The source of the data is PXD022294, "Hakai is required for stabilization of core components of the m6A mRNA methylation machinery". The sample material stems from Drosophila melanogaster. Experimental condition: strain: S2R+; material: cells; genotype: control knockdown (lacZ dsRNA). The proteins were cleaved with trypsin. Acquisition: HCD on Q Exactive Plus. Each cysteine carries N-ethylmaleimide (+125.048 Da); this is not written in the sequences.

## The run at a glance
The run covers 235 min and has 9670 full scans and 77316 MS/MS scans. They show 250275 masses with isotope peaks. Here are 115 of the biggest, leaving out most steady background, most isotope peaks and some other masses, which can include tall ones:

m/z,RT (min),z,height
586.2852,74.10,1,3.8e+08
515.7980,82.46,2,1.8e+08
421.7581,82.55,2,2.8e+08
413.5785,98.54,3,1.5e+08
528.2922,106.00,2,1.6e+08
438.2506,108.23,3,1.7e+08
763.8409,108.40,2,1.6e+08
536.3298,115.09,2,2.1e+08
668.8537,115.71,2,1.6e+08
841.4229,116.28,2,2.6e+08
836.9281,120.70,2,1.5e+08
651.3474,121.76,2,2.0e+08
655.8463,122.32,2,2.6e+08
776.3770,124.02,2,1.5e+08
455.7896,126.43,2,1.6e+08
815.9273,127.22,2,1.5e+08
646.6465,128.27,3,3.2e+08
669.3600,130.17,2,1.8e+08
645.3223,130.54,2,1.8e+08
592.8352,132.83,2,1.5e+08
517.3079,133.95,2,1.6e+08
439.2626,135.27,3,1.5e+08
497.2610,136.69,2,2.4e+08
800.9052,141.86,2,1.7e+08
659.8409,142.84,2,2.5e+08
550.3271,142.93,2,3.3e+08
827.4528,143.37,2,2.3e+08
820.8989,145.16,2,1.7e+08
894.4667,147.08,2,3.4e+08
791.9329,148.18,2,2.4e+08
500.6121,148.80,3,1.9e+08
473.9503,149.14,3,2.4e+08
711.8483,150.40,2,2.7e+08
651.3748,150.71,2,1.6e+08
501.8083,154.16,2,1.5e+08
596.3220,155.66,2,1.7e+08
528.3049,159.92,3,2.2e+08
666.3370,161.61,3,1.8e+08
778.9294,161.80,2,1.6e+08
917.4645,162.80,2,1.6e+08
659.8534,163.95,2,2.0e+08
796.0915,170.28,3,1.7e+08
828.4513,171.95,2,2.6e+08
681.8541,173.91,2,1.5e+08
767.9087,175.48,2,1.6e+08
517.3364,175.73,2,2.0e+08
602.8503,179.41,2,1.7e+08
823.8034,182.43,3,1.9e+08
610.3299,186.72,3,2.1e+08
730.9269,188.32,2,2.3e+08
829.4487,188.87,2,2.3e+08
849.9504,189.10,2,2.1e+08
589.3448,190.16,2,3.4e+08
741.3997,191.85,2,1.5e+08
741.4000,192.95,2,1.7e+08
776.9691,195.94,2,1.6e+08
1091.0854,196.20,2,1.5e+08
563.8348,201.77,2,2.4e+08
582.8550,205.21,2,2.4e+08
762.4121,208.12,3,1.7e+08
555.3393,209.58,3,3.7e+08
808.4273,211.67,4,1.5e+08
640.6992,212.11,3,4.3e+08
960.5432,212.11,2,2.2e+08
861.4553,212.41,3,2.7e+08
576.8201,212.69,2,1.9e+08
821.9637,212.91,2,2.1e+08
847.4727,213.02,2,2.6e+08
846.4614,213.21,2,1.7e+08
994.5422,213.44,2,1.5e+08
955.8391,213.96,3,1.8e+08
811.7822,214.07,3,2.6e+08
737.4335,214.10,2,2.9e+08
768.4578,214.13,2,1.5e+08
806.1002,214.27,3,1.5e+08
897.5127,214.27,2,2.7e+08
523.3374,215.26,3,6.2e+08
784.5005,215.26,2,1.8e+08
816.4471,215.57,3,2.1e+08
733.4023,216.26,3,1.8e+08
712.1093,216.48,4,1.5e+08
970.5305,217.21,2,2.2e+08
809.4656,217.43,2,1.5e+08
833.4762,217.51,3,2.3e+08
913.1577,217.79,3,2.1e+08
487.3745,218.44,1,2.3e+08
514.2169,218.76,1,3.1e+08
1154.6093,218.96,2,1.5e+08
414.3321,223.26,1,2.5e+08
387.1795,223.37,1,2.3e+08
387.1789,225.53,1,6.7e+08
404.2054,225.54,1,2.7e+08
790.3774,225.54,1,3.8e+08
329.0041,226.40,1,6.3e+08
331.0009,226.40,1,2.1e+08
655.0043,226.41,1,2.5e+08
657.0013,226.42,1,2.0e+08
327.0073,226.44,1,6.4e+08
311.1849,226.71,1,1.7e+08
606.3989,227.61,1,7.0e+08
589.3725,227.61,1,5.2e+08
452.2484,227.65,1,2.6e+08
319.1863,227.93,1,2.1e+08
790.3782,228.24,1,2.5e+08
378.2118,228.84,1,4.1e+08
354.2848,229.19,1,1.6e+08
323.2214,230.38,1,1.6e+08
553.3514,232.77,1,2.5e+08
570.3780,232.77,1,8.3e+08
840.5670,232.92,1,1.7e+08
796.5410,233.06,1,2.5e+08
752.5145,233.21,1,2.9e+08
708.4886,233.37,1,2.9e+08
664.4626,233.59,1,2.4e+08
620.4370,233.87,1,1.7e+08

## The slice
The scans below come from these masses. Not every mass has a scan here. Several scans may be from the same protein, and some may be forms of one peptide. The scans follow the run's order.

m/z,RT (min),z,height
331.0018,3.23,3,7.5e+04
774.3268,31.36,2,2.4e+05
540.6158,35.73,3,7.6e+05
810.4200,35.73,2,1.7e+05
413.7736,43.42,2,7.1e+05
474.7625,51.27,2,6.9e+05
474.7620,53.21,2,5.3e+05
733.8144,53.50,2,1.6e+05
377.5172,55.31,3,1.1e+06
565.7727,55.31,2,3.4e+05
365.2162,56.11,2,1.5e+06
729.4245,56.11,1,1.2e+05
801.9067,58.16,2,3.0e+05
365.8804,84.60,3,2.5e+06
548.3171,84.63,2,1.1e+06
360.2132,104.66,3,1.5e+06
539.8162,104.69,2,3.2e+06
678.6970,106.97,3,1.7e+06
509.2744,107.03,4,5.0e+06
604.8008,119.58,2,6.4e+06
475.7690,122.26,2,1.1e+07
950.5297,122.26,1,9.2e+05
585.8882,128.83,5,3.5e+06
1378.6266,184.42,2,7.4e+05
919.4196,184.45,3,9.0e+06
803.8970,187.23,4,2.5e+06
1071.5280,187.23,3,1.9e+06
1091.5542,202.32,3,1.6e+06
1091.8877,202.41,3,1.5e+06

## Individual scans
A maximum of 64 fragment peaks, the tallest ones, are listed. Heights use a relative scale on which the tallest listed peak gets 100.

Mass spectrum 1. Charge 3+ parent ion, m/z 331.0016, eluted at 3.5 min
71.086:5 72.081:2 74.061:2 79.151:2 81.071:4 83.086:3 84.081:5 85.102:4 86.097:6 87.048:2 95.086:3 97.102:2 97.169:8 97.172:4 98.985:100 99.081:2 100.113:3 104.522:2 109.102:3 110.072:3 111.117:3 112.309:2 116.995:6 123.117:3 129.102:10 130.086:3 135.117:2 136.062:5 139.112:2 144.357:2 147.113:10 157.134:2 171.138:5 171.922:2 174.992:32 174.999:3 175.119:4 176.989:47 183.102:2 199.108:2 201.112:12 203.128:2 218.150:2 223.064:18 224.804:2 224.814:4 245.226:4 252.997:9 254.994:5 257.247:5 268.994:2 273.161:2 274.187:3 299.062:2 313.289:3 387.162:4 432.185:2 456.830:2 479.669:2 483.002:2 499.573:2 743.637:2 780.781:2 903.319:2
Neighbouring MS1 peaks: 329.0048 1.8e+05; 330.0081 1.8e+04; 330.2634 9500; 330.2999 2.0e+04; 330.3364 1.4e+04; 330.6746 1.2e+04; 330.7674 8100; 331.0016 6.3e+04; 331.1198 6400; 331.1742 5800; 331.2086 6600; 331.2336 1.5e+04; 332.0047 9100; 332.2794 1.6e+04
Annotation: none made
Candidates, best first: no confident match

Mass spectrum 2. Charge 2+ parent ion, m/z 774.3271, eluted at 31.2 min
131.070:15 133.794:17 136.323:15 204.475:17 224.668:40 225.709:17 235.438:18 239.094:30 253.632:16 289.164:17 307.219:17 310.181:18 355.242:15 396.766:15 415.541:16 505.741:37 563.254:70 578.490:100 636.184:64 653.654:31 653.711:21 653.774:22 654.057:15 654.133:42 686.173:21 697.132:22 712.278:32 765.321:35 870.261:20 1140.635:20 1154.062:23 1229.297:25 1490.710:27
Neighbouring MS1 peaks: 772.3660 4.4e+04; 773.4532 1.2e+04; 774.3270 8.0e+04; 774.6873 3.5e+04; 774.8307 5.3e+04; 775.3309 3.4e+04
Annotation: none made
Candidates, best first: unidentified

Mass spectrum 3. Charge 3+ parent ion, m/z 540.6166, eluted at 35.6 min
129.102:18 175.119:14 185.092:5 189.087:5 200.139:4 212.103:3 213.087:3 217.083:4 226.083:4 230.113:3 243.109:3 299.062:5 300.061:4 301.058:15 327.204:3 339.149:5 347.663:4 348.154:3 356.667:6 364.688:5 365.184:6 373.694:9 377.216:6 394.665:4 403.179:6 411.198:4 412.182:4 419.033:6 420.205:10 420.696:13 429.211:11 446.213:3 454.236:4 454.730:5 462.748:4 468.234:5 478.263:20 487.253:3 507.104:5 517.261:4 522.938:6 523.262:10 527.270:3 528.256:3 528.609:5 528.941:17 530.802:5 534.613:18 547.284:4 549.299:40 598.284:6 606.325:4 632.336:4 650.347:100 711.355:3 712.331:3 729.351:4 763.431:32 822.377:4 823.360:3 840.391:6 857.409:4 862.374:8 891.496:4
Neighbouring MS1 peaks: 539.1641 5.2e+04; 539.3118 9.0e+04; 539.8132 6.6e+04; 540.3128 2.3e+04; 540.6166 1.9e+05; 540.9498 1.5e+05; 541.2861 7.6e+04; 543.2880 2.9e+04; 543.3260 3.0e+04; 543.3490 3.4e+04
Annotation: [(650.35, "y6"), (549.30, "y5"), (763.43, "y7"), (478.26, "y4"), (534.61, "prec-H2O+++"), (175.12, "y1"), (420.70, "b7-NH3++"), (429.21, "b7++"), (420.21, "b7-H2O++"), (365.18, "b6++"), (598.28, "b5-NH3"), (377.22, "y3"), (840.39, "b7-NH3"), (356.67, "b6-NH3++"), (729.35, "b6"), (632.34, "y6-H2O"), (857.41, "b7"), (891.50, "y8"), (712.33, "b6-NH3"), (212.10, "b2-H2O"), (243.11, "QN internal"), (230.11, "b2"), (487.25, "b4"), (527.27, "b9-H2O++"), (711.36, "b6-H2O"), (213.09, "b2-NH3")]
Candidates, best first:
1. QTKEQNQLTATTTR	99%

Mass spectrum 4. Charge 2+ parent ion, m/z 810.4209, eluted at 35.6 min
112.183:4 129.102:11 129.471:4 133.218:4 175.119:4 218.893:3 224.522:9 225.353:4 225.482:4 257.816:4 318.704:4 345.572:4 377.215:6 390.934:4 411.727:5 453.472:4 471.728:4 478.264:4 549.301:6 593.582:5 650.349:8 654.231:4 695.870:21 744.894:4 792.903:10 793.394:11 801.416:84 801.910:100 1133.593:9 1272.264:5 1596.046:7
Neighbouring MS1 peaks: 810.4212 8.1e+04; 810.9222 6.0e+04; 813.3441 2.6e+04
Same neutral mass as scan 3, at another charge and at about the same time. Shared peaks include scan 3's y1, y3, y4, y5 and y6.
Annotation: [(801.91, "prec-NH3++"), (801.42, "prec-H2O++"), (695.87, "y12++"), (1133.59, "y10"), (650.35, "y6"), (549.30, "y5"), (377.22, "y3"), (478.26, "y4"), (175.12, "y1")]
Candidates, best first:
1. QTKEQNQLTATTTR	99%

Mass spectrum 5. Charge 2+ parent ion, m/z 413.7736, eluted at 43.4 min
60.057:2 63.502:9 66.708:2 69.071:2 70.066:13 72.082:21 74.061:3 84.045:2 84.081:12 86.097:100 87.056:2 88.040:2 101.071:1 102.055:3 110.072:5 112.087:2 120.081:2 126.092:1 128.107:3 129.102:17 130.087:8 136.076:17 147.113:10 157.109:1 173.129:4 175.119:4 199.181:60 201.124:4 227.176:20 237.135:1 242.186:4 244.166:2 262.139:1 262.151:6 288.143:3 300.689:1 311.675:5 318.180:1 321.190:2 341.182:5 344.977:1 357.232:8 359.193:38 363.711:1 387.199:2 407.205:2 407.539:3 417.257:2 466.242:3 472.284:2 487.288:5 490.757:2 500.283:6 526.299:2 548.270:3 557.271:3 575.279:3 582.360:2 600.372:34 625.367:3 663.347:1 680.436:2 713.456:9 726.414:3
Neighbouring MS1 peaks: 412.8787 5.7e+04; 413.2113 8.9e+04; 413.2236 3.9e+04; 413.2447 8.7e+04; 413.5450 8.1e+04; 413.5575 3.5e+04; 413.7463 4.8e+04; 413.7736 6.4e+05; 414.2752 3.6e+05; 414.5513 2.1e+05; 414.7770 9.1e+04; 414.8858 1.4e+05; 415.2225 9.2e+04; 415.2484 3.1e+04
Annotation: [(86.10, "imm(L/I)"), (199.18, "a2"), (359.19, "y3"), (600.37, "y5"), (227.18, "b2"), (129.10, "y1-H2O"), (70.07, "imm(P)"), (84.08, "imm(K-NH3)"), (147.11, "y1"), (713.46, "y6"), (357.23, "y6++"), (130.09, "y1-NH3"), (487.29, "y4"), (341.18, "y3-H2O"), (242.19, "LK internal"), (582.36, "y5-H2O"), (88.04, "imm(D)"), (680.44, "b6"), (300.69, "y5++"), (262.14, "y2")]
Candidates, best first:
1. IILKPDK	95%

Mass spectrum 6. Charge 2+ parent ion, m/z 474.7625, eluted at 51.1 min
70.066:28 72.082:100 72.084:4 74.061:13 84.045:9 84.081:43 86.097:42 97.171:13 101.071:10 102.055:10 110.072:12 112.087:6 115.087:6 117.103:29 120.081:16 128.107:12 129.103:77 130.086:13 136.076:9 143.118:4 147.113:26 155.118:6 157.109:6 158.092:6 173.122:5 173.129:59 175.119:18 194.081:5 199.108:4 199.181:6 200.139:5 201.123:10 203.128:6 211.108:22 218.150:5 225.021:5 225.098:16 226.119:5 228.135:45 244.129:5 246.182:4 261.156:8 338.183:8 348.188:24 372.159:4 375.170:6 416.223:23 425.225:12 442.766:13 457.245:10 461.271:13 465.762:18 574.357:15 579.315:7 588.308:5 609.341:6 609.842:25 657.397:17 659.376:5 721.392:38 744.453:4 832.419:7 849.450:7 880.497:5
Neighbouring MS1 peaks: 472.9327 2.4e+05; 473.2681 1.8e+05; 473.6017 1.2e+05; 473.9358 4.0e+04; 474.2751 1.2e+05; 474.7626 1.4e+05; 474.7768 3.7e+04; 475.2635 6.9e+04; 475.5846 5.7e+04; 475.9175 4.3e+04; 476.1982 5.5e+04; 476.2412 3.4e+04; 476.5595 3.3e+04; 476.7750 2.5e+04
Annotation: [(72.08, "imm(V)"), (129.10, "y1-H2O"), (173.13, "LS-CO internal"), (228.14, "b2"), (84.08, "imm(K-NH3)"), (86.10, "imm(L/I)"), (721.39, "y6"), (147.11, "y1"), (348.19, "y3"), (416.22, "y7-H2O++"), (211.11, "b2-NH3"), (465.76, "prec-H2O++"), (657.40, "y6-CH4SO"), (574.36, "y5"), (130.09, "y1-NH3"), (442.77, "prec-CH4SO++"), (461.27, "y4"), (425.23, "y7++"), (201.12, "LS internal"), (101.07, "imm(Q)"), (84.05, "imm(Q-NH3)"), (261.16, "y2"), (832.42, "y7-NH3"), (849.45, "y7"), (375.17, "b3"), (200.14, "a2"), (244.13, "y2-NH3")]
Candidates, best first:
1. VQM[Oxidation]LLSNK	99%

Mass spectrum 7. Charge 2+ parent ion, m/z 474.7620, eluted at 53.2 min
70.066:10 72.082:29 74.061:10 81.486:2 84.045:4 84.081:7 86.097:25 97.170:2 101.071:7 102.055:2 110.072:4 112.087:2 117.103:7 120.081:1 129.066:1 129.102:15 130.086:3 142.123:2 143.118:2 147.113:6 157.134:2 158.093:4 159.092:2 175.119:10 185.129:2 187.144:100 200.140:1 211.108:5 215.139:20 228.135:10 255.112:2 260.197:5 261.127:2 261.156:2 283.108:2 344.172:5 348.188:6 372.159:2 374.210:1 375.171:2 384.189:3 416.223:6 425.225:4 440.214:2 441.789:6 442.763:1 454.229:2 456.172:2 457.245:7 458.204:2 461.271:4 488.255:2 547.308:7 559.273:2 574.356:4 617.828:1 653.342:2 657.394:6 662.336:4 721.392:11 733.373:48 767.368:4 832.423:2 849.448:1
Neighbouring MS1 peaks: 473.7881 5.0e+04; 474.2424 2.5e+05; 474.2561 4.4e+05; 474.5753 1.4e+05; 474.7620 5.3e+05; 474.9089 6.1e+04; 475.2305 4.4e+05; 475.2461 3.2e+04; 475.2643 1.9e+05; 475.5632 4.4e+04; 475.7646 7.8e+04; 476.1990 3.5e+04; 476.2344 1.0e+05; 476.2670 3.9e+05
The same precursor as scan 6, but 2 min later. Recurring here: that scan's y1, y2, y3, y4, y5, y6, y7 and y7++.
Annotation: [(72.08, "imm(V)"), (86.10, "imm(L/I)"), (129.10, "y1-H2O"), (721.39, "y6"), (228.14, "b2"), (84.08, "imm(K-NH3)"), (101.07, "imm(Q)"), (348.19, "y3"), (147.11, "y1"), (657.39, "y6-CH4SO"), (416.22, "y7-H2O++"), (211.11, "b2-NH3"), (574.36, "y5"), (461.27, "y4"), (84.05, "imm(Q-NH3)"), (425.23, "y7++"), (130.09, "y1-NH3"), (261.16, "y2"), (488.26, "b4"), (832.42, "y7-NH3"), (375.17, "b3"), (200.14, "a2"), (442.76, "prec-CH4SO++"), (374.21, "M[Oxidation]LL internal"), (849.45, "y7")]
Candidates, best first:
1. VQM[Oxidation]LLSNK	99%

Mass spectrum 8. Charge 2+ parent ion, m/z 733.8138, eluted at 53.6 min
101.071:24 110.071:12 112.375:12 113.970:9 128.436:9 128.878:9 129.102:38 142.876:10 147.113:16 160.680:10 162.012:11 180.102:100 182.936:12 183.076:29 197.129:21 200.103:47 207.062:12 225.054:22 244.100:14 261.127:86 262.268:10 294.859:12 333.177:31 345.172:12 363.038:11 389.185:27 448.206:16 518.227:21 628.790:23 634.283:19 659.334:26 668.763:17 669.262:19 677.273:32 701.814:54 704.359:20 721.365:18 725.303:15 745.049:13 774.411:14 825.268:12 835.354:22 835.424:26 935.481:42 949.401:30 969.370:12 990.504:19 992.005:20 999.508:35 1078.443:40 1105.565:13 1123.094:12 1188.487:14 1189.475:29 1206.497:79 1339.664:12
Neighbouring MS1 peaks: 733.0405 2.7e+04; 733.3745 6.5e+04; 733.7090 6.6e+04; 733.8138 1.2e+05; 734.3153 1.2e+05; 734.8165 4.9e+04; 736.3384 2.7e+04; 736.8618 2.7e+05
Annotation: [(261.13, "b2"), (1206.50, "y10"), (701.81, "prec-CH4SO++"), (1078.44, "y9"), (129.10, "y1-H2O"), (677.27, "y11++"), (333.18, "y3"), (949.40, "y8"), (1189.48, "y10-NH3"), (389.19, "b3"), (101.07, "imm(Q)"), (835.35, "y7"), (197.13, "b2-CH4SO"), (518.23, "b4"), (634.28, "y5"), (669.26, "y11-NH3++ isotope"), (668.76, "y11-NH3++"), (147.11, "y1"), (448.21, "y4"), (725.30, "prec-NH3++"), (1188.49, "y10-H2O")]
Candidates, best first:
1. IM[Oxidation]QENSNWDGEK	99%

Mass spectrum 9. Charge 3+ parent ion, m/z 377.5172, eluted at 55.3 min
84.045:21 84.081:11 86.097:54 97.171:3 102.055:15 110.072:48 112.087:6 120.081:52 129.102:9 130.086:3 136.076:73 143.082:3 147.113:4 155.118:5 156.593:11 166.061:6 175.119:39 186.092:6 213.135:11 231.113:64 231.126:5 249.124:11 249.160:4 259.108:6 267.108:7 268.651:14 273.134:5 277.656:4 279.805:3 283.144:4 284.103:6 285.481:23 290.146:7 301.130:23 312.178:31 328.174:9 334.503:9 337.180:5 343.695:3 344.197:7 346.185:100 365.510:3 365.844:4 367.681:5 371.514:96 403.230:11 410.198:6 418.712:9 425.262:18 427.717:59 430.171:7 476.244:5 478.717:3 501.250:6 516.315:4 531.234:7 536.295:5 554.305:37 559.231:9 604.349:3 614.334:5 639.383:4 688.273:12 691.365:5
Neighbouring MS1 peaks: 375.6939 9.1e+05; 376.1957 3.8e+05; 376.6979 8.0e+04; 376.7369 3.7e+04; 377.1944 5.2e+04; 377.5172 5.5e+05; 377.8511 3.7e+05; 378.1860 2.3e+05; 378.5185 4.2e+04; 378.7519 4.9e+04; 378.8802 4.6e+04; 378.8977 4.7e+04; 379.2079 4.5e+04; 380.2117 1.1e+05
Annotation: [(346.19, "y5++"), (371.51, "prec-H2O+++"), (136.08, "imm(Y)"), (427.72, "y6++"), (86.10, "imm(L/I)"), (120.08, "imm(F)"), (110.07, "imm(H)"), (175.12, "y1"), (554.31, "y4"), (312.18, "y2"), (285.48, "y6+++"), (301.13, "YH internal"), (84.05, "imm(E-H2O)"), (425.26, "y3"), (102.06, "a1"), (268.65, "y4-H2O++"), (688.27, "b5-H2O"), (213.14, "y3++"), (249.12, "a2"), (156.59, "y2++"), (559.23, "b4-H2O"), (418.71, "y6-H2O++"), (334.50, "y7+++"), (267.11, "HE internal"), (430.17, "YHE internal"), (501.25, "y7++"), (259.11, "b2-H2O"), (112.09, "imm(R-NH3)"), (691.37, "y5"), (337.18, "y5-H2O++"), (231.13, "y5+++"), (536.30, "y4-H2O"), (273.13, "YH-CO internal"), (277.66, "y4++"), (478.72, "b7++")]
Candidates, best first:
1. EFYHELHR	99%

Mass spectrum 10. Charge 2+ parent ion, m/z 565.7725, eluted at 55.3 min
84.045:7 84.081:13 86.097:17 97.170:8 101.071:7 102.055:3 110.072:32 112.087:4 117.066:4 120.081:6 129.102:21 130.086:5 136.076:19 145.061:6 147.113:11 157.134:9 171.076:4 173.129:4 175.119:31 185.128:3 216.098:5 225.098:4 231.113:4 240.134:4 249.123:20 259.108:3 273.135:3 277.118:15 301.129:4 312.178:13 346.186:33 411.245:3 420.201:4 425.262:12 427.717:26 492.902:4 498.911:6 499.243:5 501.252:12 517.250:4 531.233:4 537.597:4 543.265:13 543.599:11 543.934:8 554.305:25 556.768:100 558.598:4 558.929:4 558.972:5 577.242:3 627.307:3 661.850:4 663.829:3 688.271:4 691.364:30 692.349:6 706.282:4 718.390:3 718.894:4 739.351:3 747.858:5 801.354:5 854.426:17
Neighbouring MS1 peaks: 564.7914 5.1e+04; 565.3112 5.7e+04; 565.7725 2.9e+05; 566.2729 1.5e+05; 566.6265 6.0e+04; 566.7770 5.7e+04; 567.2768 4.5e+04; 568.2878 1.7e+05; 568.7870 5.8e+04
The same neutral mass as scan 9, at another charge and at about the same time. The peaks in common include that scan's y1, y2, y3, y4, y5, y5++, y6++ and y7++.
Annotation: [(556.77, "prec-H2O++"), (346.19, "y5++"), (110.07, "imm(H)"), (175.12, "y1"), (691.36, "y5"), (427.72, "y6++"), (554.31, "y4"), (249.12, "a2"), (136.08, "imm(Y)"), (854.43, "y6"), (86.10, "imm(L/I)"), (277.12, "b2"), (312.18, "y2"), (501.25, "y7++"), (425.26, "y3"), (84.05, "imm(E-H2O)"), (120.08, "imm(F)"), (801.35, "b6-H2O"), (301.13, "YH internal"), (688.27, "b5-H2O"), (706.28, "b5"), (112.09, "imm(R-NH3)"), (517.25, "HELH internal"), (273.14, "YH-CO internal"), (259.11, "b2-H2O"), (102.06, "a1"), (577.24, "b4")]
Candidates, best first:
1. EFYHELHR	99%

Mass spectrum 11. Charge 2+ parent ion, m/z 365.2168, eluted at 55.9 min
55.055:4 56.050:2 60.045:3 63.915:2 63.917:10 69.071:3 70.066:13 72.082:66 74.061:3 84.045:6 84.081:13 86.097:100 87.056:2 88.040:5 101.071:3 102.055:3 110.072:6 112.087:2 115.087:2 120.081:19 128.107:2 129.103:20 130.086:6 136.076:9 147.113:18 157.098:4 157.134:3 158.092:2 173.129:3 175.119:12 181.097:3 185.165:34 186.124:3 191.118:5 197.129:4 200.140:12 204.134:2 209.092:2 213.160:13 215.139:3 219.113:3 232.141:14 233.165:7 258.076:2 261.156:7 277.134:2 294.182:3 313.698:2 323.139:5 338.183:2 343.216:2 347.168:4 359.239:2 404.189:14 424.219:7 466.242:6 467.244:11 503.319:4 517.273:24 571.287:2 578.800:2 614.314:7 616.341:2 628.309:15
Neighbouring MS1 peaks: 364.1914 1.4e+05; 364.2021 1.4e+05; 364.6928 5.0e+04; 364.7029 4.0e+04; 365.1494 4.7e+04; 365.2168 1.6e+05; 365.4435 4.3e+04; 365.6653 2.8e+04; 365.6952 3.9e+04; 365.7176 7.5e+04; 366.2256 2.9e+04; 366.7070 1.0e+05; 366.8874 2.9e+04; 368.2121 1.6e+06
Annotation: [(86.10, "imm(L/I)"), (72.08, "imm(V)"), (185.17, "a2"), (517.27, "y5"), (232.14, "y2"), (213.16, "b2"), (175.12, "y1"), (88.04, "imm(D)"), (347.17, "y3"), (112.09, "imm(R-NH3)"), (158.09, "y1-NH3"), (616.34, "y6")]
Candidates, best first:
1. IVAVDGR	95%

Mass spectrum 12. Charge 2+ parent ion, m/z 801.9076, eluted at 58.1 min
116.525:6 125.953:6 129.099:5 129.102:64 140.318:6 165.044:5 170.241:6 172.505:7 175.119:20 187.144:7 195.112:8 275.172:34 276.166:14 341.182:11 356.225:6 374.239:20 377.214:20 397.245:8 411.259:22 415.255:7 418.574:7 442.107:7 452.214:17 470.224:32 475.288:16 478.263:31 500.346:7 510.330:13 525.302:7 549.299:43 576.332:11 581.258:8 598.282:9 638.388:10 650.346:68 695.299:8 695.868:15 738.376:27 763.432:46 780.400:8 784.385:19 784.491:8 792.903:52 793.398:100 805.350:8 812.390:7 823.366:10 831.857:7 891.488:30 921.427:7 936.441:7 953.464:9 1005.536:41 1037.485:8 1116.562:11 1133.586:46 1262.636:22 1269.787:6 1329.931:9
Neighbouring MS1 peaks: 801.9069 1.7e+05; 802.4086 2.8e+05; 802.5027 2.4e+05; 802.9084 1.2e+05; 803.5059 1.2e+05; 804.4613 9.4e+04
Compared with scan 4, the neutral mass is about 17.03 Da lighter. Shared peaks include that scan's y1, y3, y4, y5, y6, y10 and y12++.
Annotation: [(793.40, "prec-NH3++"), (650.35, "y6"), (792.90, "prec-H2O++"), (1133.59, "y10"), (763.43, "y7"), (549.30, "y5"), (1005.54, "y9"), (470.22, "b4"), (478.26, "y4"), (891.49, "y8"), (1262.64, "y11"), (175.12, "y1"), (377.21, "y3"), (452.21, "b4-H2O"), (695.87, "y12++"), (276.17, "y2"), (341.18, "b3"), (1116.56, "y10-NH3"), (953.46, "b8"), (598.28, "b5"), (695.30, "b6-NH3"), (1037.49, "b9-NH3"), (581.26, "b5-NH3"), (936.44, "b8-NH3")]
Candidates, best first:
1. [Gln->pyro-Glu]-QTKEQNQLTATTTR	99%

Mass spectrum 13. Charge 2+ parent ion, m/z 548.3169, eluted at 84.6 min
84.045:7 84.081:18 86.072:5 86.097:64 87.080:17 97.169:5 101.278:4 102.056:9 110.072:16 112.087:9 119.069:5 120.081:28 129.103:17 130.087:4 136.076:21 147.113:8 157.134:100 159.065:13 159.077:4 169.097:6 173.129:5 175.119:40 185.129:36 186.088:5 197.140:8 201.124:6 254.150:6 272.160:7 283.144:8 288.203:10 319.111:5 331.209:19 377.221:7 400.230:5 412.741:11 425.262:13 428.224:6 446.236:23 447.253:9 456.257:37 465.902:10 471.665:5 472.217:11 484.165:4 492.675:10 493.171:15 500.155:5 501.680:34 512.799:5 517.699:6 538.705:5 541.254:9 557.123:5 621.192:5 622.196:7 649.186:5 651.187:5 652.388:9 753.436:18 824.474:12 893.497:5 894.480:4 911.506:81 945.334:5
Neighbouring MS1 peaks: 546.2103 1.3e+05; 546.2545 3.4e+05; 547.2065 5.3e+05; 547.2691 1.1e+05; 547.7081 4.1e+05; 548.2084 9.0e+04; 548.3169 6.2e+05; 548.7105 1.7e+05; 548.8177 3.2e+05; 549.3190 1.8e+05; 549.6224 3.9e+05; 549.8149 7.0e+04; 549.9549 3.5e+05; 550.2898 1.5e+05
Annotation: [(157.13, "a2"), (911.51, "y8"), (86.10, "imm(L/I)"), (175.12, "y1"), (456.26, "y8++"), (185.13, "b2"), (753.44, "y6"), (110.07, "imm(H)"), (425.26, "y3"), (824.47, "y7"), (412.74, "y7++"), (288.20, "y2"), (652.39, "y5"), (447.25, "y8-H2O++"), (112.09, "imm(R-NH3)"), (377.22, "y6++"), (272.16, "b3"), (254.15, "b3-H2O"), (201.12, "IS internal"), (512.80, "y9++"), (893.50, "y8-H2O"), (173.13, "IS-CO internal"), (159.08, "SA internal"), (894.48, "y8-NH3")]
Candidates, best first:
1. AISATNLHLR	99%

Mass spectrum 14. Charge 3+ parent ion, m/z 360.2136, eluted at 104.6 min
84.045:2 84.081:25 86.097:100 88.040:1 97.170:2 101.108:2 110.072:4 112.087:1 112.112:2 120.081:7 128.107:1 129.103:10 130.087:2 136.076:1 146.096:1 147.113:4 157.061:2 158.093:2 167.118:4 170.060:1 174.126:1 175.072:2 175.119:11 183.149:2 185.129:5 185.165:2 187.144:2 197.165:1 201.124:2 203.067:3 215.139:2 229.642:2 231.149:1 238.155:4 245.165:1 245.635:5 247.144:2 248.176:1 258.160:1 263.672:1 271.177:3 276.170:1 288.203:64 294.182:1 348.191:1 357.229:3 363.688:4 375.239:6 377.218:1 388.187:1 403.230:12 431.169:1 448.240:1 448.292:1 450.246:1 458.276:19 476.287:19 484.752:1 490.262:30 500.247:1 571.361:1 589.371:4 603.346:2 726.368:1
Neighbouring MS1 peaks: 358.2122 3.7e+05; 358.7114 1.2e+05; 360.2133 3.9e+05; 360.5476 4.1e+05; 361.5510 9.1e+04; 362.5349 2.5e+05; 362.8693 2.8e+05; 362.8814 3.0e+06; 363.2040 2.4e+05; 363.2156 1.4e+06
Annotation: [(86.10, "imm(L/I)"), (288.20, "y2"), (490.26, "y4"), (84.08, "imm(K-NH3)"), (458.28, "b4-H2O"), (476.29, "b4"), (403.23, "y3"), (175.12, "y1"), (120.08, "imm(F)"), (375.24, "b3"), (245.64, "y4++"), (589.37, "b5"), (271.18, "y2-NH3"), (203.07, "SD internal"), (357.23, "b3-H2O"), (229.64, "b4-H2O++"), (215.14, "TI internal"), (603.35, "y5"), (158.09, "y1-NH3"), (201.12, "VT internal"), (187.14, "TI-CO internal"), (175.07, "SD-CO internal"), (247.14, "FV internal"), (101.11, "a1"), (448.29, "a4"), (571.36, "b5-H2O"), (88.04, "imm(D)"), (112.09, "imm(R-NH3)"), (348.19, "FVT internal"), (248.18, "a2"), (258.16, "b2-H2O"), (276.17, "b2")]
Candidates, best first:
1. KFVTISDLR	99%

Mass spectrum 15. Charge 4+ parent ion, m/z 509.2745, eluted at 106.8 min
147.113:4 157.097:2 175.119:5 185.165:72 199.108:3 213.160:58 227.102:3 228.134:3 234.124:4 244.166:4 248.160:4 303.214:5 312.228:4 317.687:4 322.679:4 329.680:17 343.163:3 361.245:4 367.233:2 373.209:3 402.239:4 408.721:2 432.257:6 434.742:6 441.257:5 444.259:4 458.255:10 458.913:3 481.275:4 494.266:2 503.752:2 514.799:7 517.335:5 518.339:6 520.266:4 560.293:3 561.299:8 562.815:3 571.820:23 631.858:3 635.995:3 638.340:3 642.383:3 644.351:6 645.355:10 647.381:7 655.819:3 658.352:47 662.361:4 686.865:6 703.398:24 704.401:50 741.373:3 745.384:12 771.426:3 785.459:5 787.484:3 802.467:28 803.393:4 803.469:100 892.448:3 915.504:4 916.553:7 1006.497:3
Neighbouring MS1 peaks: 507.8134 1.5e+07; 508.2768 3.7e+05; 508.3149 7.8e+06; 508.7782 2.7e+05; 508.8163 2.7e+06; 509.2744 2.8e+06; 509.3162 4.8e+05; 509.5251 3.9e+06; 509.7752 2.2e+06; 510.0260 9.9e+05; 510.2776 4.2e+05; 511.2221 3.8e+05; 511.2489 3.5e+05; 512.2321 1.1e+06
Annotation: none made
Candidates, best first: none found
Some peaks fit a peptide that may have been co-isolated: VLVGEGVLTK, 2+, precursor 507.81. Ions: y1 147.11, b2 213.16, y2 248.16, b3 312.23, y3 361.25, y5 517.34, y7 703.40, y8 802.47

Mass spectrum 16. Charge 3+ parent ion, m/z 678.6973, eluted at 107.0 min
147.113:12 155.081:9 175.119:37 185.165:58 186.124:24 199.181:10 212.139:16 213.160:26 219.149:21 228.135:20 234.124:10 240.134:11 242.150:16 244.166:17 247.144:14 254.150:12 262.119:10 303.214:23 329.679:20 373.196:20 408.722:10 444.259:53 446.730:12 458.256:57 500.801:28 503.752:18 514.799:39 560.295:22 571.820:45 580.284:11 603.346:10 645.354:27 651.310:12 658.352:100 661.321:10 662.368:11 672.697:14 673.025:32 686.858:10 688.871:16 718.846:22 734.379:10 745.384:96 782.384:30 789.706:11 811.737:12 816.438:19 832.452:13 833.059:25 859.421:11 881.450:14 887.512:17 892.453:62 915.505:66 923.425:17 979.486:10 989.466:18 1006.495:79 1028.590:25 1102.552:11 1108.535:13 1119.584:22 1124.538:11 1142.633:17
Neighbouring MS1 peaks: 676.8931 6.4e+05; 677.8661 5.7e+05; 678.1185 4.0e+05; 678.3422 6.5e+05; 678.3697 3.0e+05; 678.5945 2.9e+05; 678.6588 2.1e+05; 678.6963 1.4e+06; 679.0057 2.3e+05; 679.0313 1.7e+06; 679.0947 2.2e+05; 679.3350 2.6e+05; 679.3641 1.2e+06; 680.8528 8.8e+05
Annotation: none made
Candidates, best first: no peptide assigned

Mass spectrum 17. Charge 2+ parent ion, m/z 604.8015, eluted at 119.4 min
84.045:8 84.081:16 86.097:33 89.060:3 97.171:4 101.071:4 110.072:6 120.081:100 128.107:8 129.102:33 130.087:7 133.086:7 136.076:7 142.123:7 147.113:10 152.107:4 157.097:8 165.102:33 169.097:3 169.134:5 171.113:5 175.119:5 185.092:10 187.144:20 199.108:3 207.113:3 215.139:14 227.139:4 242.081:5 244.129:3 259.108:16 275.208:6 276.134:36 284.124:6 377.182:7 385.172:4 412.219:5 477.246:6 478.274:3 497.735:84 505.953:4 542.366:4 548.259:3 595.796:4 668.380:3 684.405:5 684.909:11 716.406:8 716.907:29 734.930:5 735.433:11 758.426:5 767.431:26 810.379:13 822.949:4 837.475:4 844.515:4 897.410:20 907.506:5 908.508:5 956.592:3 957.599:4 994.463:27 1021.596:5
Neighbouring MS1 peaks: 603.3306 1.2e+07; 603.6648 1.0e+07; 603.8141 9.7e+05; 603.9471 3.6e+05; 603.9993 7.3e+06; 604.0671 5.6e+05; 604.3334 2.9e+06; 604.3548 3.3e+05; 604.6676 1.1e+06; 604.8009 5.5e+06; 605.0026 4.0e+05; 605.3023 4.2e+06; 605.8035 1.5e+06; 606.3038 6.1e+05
Annotation: [(120.08, "imm(F)"), (497.74, "y9++"), (129.10, "y1-H2O"), (86.10, "imm(L/I)"), (994.46, "y9"), (187.14, "a2"), (897.41, "y8"), (84.08, "imm(K-NH3)"), (215.14, "b2"), (810.38, "y7"), (147.11, "y1"), (185.09, "PS internal"), (157.10, "PS-CO internal"), (84.05, "imm(E-H2O)"), (377.18, "y6++"), (130.09, "y1-NH3"), (477.25, "y4"), (171.11, "TP-CO internal"), (595.80, "prec-H2O++"), (548.26, "y10++"), (199.11, "TP internal")]
Candidates, best first:
1. LTPSGFEWGSK	99%

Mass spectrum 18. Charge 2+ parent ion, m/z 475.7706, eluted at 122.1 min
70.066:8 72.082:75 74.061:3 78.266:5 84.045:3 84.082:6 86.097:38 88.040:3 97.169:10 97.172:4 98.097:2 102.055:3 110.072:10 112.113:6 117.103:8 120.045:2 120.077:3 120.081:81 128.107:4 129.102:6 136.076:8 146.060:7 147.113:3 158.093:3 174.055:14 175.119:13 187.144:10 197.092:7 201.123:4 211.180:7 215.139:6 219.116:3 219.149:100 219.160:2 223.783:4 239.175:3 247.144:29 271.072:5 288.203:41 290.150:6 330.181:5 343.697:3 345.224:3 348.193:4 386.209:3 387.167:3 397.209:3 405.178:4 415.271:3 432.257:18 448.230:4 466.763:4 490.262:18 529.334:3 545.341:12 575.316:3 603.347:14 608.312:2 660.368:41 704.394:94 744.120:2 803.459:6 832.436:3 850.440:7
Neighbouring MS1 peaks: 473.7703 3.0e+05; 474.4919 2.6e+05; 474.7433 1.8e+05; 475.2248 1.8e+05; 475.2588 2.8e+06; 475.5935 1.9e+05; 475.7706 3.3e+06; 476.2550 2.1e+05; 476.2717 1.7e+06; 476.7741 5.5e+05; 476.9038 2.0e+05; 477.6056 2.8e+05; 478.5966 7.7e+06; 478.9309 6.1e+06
Relative to scan 14, this peptide measures about 128.09 Da lighter. The peaks in common include that scan's y1, y2, y4 and y5. Moved by the same mass: that scan's b3 to 247.14 (b2 here), b4 to 348.19 (b3 here).
Annotation: [(219.15, "a2"), (704.39, "y6"), (120.08, "imm(F)"), (72.08, "imm(V)"), (288.20, "y2"), (86.10, "imm(L/I)"), (247.14, "b2"), (490.26, "y4"), (603.35, "y5"), (175.12, "y1"), (187.14, "TI-CO internal"), (215.14, "TI internal"), (803.46, "y7"), (330.18, "b3-H2O"), (201.12, "VT internal"), (466.76, "prec-H2O++"), (348.19, "b3"), (343.70, "y6-H2O++"), (74.06, "imm(T)"), (88.04, "imm(D)"), (158.09, "y1-NH3")]
Candidates, best first:
1. FVTISDLR	99%

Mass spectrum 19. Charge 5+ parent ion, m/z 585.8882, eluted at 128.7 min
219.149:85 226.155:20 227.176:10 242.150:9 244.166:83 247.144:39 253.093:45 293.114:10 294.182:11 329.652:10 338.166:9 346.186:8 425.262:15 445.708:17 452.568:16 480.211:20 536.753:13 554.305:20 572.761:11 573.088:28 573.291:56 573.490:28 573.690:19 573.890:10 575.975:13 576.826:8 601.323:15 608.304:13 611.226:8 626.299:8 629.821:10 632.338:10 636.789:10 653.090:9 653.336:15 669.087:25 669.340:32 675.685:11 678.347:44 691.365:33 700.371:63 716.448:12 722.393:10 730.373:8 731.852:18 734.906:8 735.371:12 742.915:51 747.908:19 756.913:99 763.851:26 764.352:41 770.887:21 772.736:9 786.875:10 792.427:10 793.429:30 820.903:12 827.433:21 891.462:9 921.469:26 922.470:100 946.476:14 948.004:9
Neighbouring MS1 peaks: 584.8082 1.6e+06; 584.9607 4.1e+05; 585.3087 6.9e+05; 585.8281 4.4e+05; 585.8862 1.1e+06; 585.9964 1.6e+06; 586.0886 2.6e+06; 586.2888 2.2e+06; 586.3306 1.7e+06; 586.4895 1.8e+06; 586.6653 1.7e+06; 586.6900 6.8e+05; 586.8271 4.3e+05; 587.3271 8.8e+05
Compared with scan 10, the neutral mass is about 1794.87 Da heavier. The peaks in common include scan 10's y3, y4, y5 and y5++.
Annotation: [(573.29, "prec-CH4SO^5 isotope"), (253.09, "b2"), (678.35, "y10++"), (691.37, "y5"), (669.34, "y10-H2O++"), (573.09, "prec-CH4SO^5"), (573.49, "prec-CH4SO^5 2nd isotope"), (827.43, "y13++"), (770.89, "y12++"), (554.31, "y4"), (573.69, "prec-CH4SO^5 3rd isotope"), (452.57, "y10+++"), (425.26, "y3"), (735.37, "y11++"), (572.76, "b9++"), (636.79, "b10++"), (632.34, "y15+++"), (629.82, "y9++"), (948.00, "y15++"), (891.46, "y14++"), (346.19, "y5++"), (611.23, "b5")]
Candidates, best first:
1. HDPNM[Oxidation]KYELQLANPKEFYHELHR	99%

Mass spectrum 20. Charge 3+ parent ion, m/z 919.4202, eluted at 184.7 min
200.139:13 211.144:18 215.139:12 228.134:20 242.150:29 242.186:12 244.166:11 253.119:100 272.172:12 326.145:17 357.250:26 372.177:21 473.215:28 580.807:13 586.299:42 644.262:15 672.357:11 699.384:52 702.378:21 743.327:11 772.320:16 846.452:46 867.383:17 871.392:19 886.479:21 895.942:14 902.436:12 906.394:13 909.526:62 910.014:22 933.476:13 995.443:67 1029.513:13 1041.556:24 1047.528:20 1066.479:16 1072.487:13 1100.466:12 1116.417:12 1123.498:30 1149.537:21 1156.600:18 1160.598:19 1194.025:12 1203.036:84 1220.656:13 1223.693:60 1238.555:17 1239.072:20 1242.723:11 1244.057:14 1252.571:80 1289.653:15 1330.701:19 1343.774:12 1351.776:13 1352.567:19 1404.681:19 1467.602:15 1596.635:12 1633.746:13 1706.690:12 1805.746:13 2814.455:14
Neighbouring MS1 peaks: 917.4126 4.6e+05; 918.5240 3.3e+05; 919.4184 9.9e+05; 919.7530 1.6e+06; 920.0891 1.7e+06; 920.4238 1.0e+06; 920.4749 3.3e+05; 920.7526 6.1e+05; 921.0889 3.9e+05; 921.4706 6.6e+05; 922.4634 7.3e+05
Annotation: [(253.12, "y2"), (1203.04, "b23++"), (1252.57, "b24++"), (995.44, "y9"), (699.38, "b6"), (846.45, "b7"), (586.30, "b5"), (1123.50, "y11"), (473.22, "b4"), (228.13, "NL internal"), (1047.53, "b9"), (1160.60, "b10"), (1404.68, "b12"), (1352.57, "y14"), (867.38, "y7"), (326.15, "b3"), (1066.48, "y10"), (1289.65, "b11"), (1467.60, "y15"), (1244.06, "b24-NH3++"), (1633.75, "b15"), (200.14, "NL-CO internal"), (1029.51, "b9-H2O"), (933.48, "b8"), (1072.49, "b21-NH3++"), (580.81, "b10++"), (1805.75, "y18-H2O"), (1194.03, "b23-H2O++"), (1596.64, "y16")]
Candidates, best first:
1. TSHFLLFSNLEDGGDGAGADREDVYA	99%

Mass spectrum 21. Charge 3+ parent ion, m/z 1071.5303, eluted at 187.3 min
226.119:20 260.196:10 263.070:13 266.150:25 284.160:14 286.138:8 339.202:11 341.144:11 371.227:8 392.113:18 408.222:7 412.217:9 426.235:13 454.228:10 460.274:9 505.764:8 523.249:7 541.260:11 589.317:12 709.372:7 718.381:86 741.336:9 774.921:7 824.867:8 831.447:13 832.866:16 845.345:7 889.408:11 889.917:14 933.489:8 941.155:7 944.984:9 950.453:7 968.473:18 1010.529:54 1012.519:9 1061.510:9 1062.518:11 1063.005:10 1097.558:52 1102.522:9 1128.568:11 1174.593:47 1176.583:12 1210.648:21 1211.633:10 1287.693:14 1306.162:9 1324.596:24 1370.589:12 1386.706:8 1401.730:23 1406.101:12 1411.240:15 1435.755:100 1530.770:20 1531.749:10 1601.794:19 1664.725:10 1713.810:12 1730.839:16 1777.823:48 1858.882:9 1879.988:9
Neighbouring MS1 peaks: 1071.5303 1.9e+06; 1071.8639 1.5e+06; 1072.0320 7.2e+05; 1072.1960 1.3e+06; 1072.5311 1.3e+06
Annotation: [(1435.76, "y13"), (718.38, "y13++"), (1010.53, "y9"), (1097.56, "y10"), (1777.82, "b15"), (1324.60, "b11"), (1210.65, "y11"), (226.12, "QP internal"), (392.11, "b3"), (832.87, "b14++"), (1411.24, "y25++"), (889.92, "b15++ isotope"), (426.24, "PQLS internal"), (263.07, "b2"), (889.41, "b15++"), (339.20, "LPQ internal"), (341.14, "PNE internal"), (454.23, "PNEL internal"), (1664.73, "b14"), (944.98, "y17++"), (1306.16, "y23++"), (505.76, "y9++"), (941.16, "y25+++"), (845.35, "b7"), (774.92, "y14++"), (709.37, "y13-H2O++")]
Candidates, best first:
1. DM[Oxidation]EPLGWIHTQPNELPQLSPQDITTHAK	90%

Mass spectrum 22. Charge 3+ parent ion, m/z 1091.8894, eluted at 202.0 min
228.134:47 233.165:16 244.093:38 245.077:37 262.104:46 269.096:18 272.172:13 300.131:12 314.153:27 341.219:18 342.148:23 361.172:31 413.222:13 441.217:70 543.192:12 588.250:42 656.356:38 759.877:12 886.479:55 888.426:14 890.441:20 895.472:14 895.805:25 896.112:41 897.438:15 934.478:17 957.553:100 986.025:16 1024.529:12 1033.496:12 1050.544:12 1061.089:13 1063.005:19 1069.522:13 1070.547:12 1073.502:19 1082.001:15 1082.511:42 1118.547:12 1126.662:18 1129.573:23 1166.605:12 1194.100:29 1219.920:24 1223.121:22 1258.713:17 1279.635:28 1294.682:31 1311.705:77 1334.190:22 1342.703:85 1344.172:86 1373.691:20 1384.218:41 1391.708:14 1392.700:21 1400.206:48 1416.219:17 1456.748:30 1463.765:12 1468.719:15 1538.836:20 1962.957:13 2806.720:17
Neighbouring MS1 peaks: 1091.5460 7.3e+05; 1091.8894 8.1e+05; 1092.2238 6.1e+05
Annotation: [(1342.70, "y23++"), (1311.71, "y11"), (441.22, "b3"), (886.48, "y7"), (588.25, "b4"), (1384.22, "y24-CH4SO++"), (656.36, "y11++"), (1294.68, "y11-NH3"), (1456.75, "y25-H2O++"), (314.15, "a2"), (342.15, "b2"), (1334.19, "y23-NH3++"), (1538.84, "y13"), (341.22, "INL internal"), (1416.22, "y24++"), (413.22, "a3")]
Candidates, best first:
1. CIVM[Oxidation]PPQWGTHQTINLPNTLPTHQYLK via the M+2 peak	60%

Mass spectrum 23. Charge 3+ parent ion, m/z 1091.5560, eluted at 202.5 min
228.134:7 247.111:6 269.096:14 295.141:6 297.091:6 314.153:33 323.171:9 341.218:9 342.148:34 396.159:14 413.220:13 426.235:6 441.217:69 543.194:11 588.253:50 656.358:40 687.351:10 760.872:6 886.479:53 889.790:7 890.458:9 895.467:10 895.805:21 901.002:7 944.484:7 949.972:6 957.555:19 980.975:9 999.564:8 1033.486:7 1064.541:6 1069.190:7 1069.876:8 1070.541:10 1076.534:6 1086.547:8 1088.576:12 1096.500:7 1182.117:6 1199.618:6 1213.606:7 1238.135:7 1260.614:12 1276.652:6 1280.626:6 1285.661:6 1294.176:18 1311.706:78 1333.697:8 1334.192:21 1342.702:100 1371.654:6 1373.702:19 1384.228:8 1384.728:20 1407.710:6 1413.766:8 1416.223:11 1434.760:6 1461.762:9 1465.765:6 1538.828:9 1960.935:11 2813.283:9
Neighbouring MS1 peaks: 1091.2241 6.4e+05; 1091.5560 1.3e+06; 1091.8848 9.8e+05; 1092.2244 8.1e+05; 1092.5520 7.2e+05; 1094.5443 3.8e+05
Annotation: [(1342.70, "y23++"), (1311.71, "y11"), (441.22, "b3"), (886.48, "y7"), (588.25, "b4"), (656.36, "y11++"), (342.15, "b2"), (314.15, "a2"), (1334.19, "y23-NH3++"), (1384.73, "y24-CH4SO++ isotope"), (1294.18, "y22++"), (413.22, "a3"), (1088.58, "y19++"), (1960.94, "b16"), (1416.22, "y24++"), (341.22, "INL internal"), (323.17, "PPQ internal"), (980.98, "b16++"), (1538.83, "y13"), (999.56, "y8"), (1384.23, "y24-CH4SO++"), (1333.70, "y23-H2O++"), (944.48, "y24+++"), (1096.50, "b8"), (228.13, "IN internal"), (247.11, "VM[Oxidation] internal"), (1285.66, "y22-NH3++"), (1407.71, "y24-NH3++"), (1465.77, "y25++"), (426.24, "LPNT internal")]
Candidates, best first:
1. CIVM[Oxidation]PPQWGTHQTINLPNTLPTHQYLK via the M+1 peak	90%

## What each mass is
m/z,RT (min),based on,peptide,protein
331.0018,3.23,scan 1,unknown,-
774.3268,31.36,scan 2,unknown,-
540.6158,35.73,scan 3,QTKEQNQLTATTTR,Prp8
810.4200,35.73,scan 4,QTKEQNQLTATTTR,Prp8
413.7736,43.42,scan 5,IILKPDK,Prp8
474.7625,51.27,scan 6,VQM[Oxidation]LLSNK,Prp8
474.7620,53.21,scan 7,VQM[Oxidation]LLSNK,Prp8
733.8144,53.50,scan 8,IM[Oxidation]QENSNWDGEK,Prp8
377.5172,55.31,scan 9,EFYHELHR,Prp8
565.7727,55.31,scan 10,EFYHELHR,Prp8
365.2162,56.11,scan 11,IVAVDGR,"Uncharacterized protein, isoform C (A0A0B4LIC4)"
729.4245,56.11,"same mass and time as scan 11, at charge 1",IVAVDGR,"Uncharacterized protein, isoform C (A0A0B4LIC4)"
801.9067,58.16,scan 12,[Gln->pyro-Glu]-QTKEQNQLTATTTR,Prp8
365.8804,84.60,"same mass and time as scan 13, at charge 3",AISATNLHLR,Prp8
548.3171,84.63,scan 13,AISATNLHLR,Prp8
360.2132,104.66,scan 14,KFVTISDLR,Prp8
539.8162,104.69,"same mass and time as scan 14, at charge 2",KFVTISDLR,Prp8
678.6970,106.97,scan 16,unknown,-
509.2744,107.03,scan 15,unknown,-
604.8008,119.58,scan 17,LTPSGFEWGSK,Prp8
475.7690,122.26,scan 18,FVTISDLR,Prp8
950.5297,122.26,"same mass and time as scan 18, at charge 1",FVTISDLR,Prp8
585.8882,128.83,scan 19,HDPNM[Oxidation]KYELQLANPKEFYHELHR,Prp8
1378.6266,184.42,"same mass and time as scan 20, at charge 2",TSHFLLFSNLEDGGDGAGADREDVYA,Prp8
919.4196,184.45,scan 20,TSHFLLFSNLEDGGDGAGADREDVYA,Prp8
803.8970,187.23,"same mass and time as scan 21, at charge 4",DM[Oxidation]EPLGWIHTQPNELPQLSPQDITTHAK,Prp8
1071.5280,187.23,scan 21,DM[Oxidation]EPLGWIHTQPNELPQLSPQDITTHAK,Prp8
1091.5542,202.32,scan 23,CIVM[Oxidation]PPQWGTHQTINLPNTLPTHQYLK via the M+1 peak,Prp8
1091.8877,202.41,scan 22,CIVM[Oxidation]PPQWGTHQTINLPNTLPTHQYLK via the M+2 peak (uncertain),"Prp8, if the peptide is right"

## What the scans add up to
- Scans 3, 4, 5, 6, 7, 8, 9, 10, 12, 13, 14, 17, 18, 19, 20, 21 and 23: 13 peptides of Pre-mRNA-processing-splicing factor 8 (Prp8, A1Z8U0). These scans cover residues 2012-2018, 2092-2105, 2137-2146, 2173-2181, 2204-2270, 2290-2300, 2319-2326 and 2348-2396 of its 2396 residues. Scan 22 may belong here too.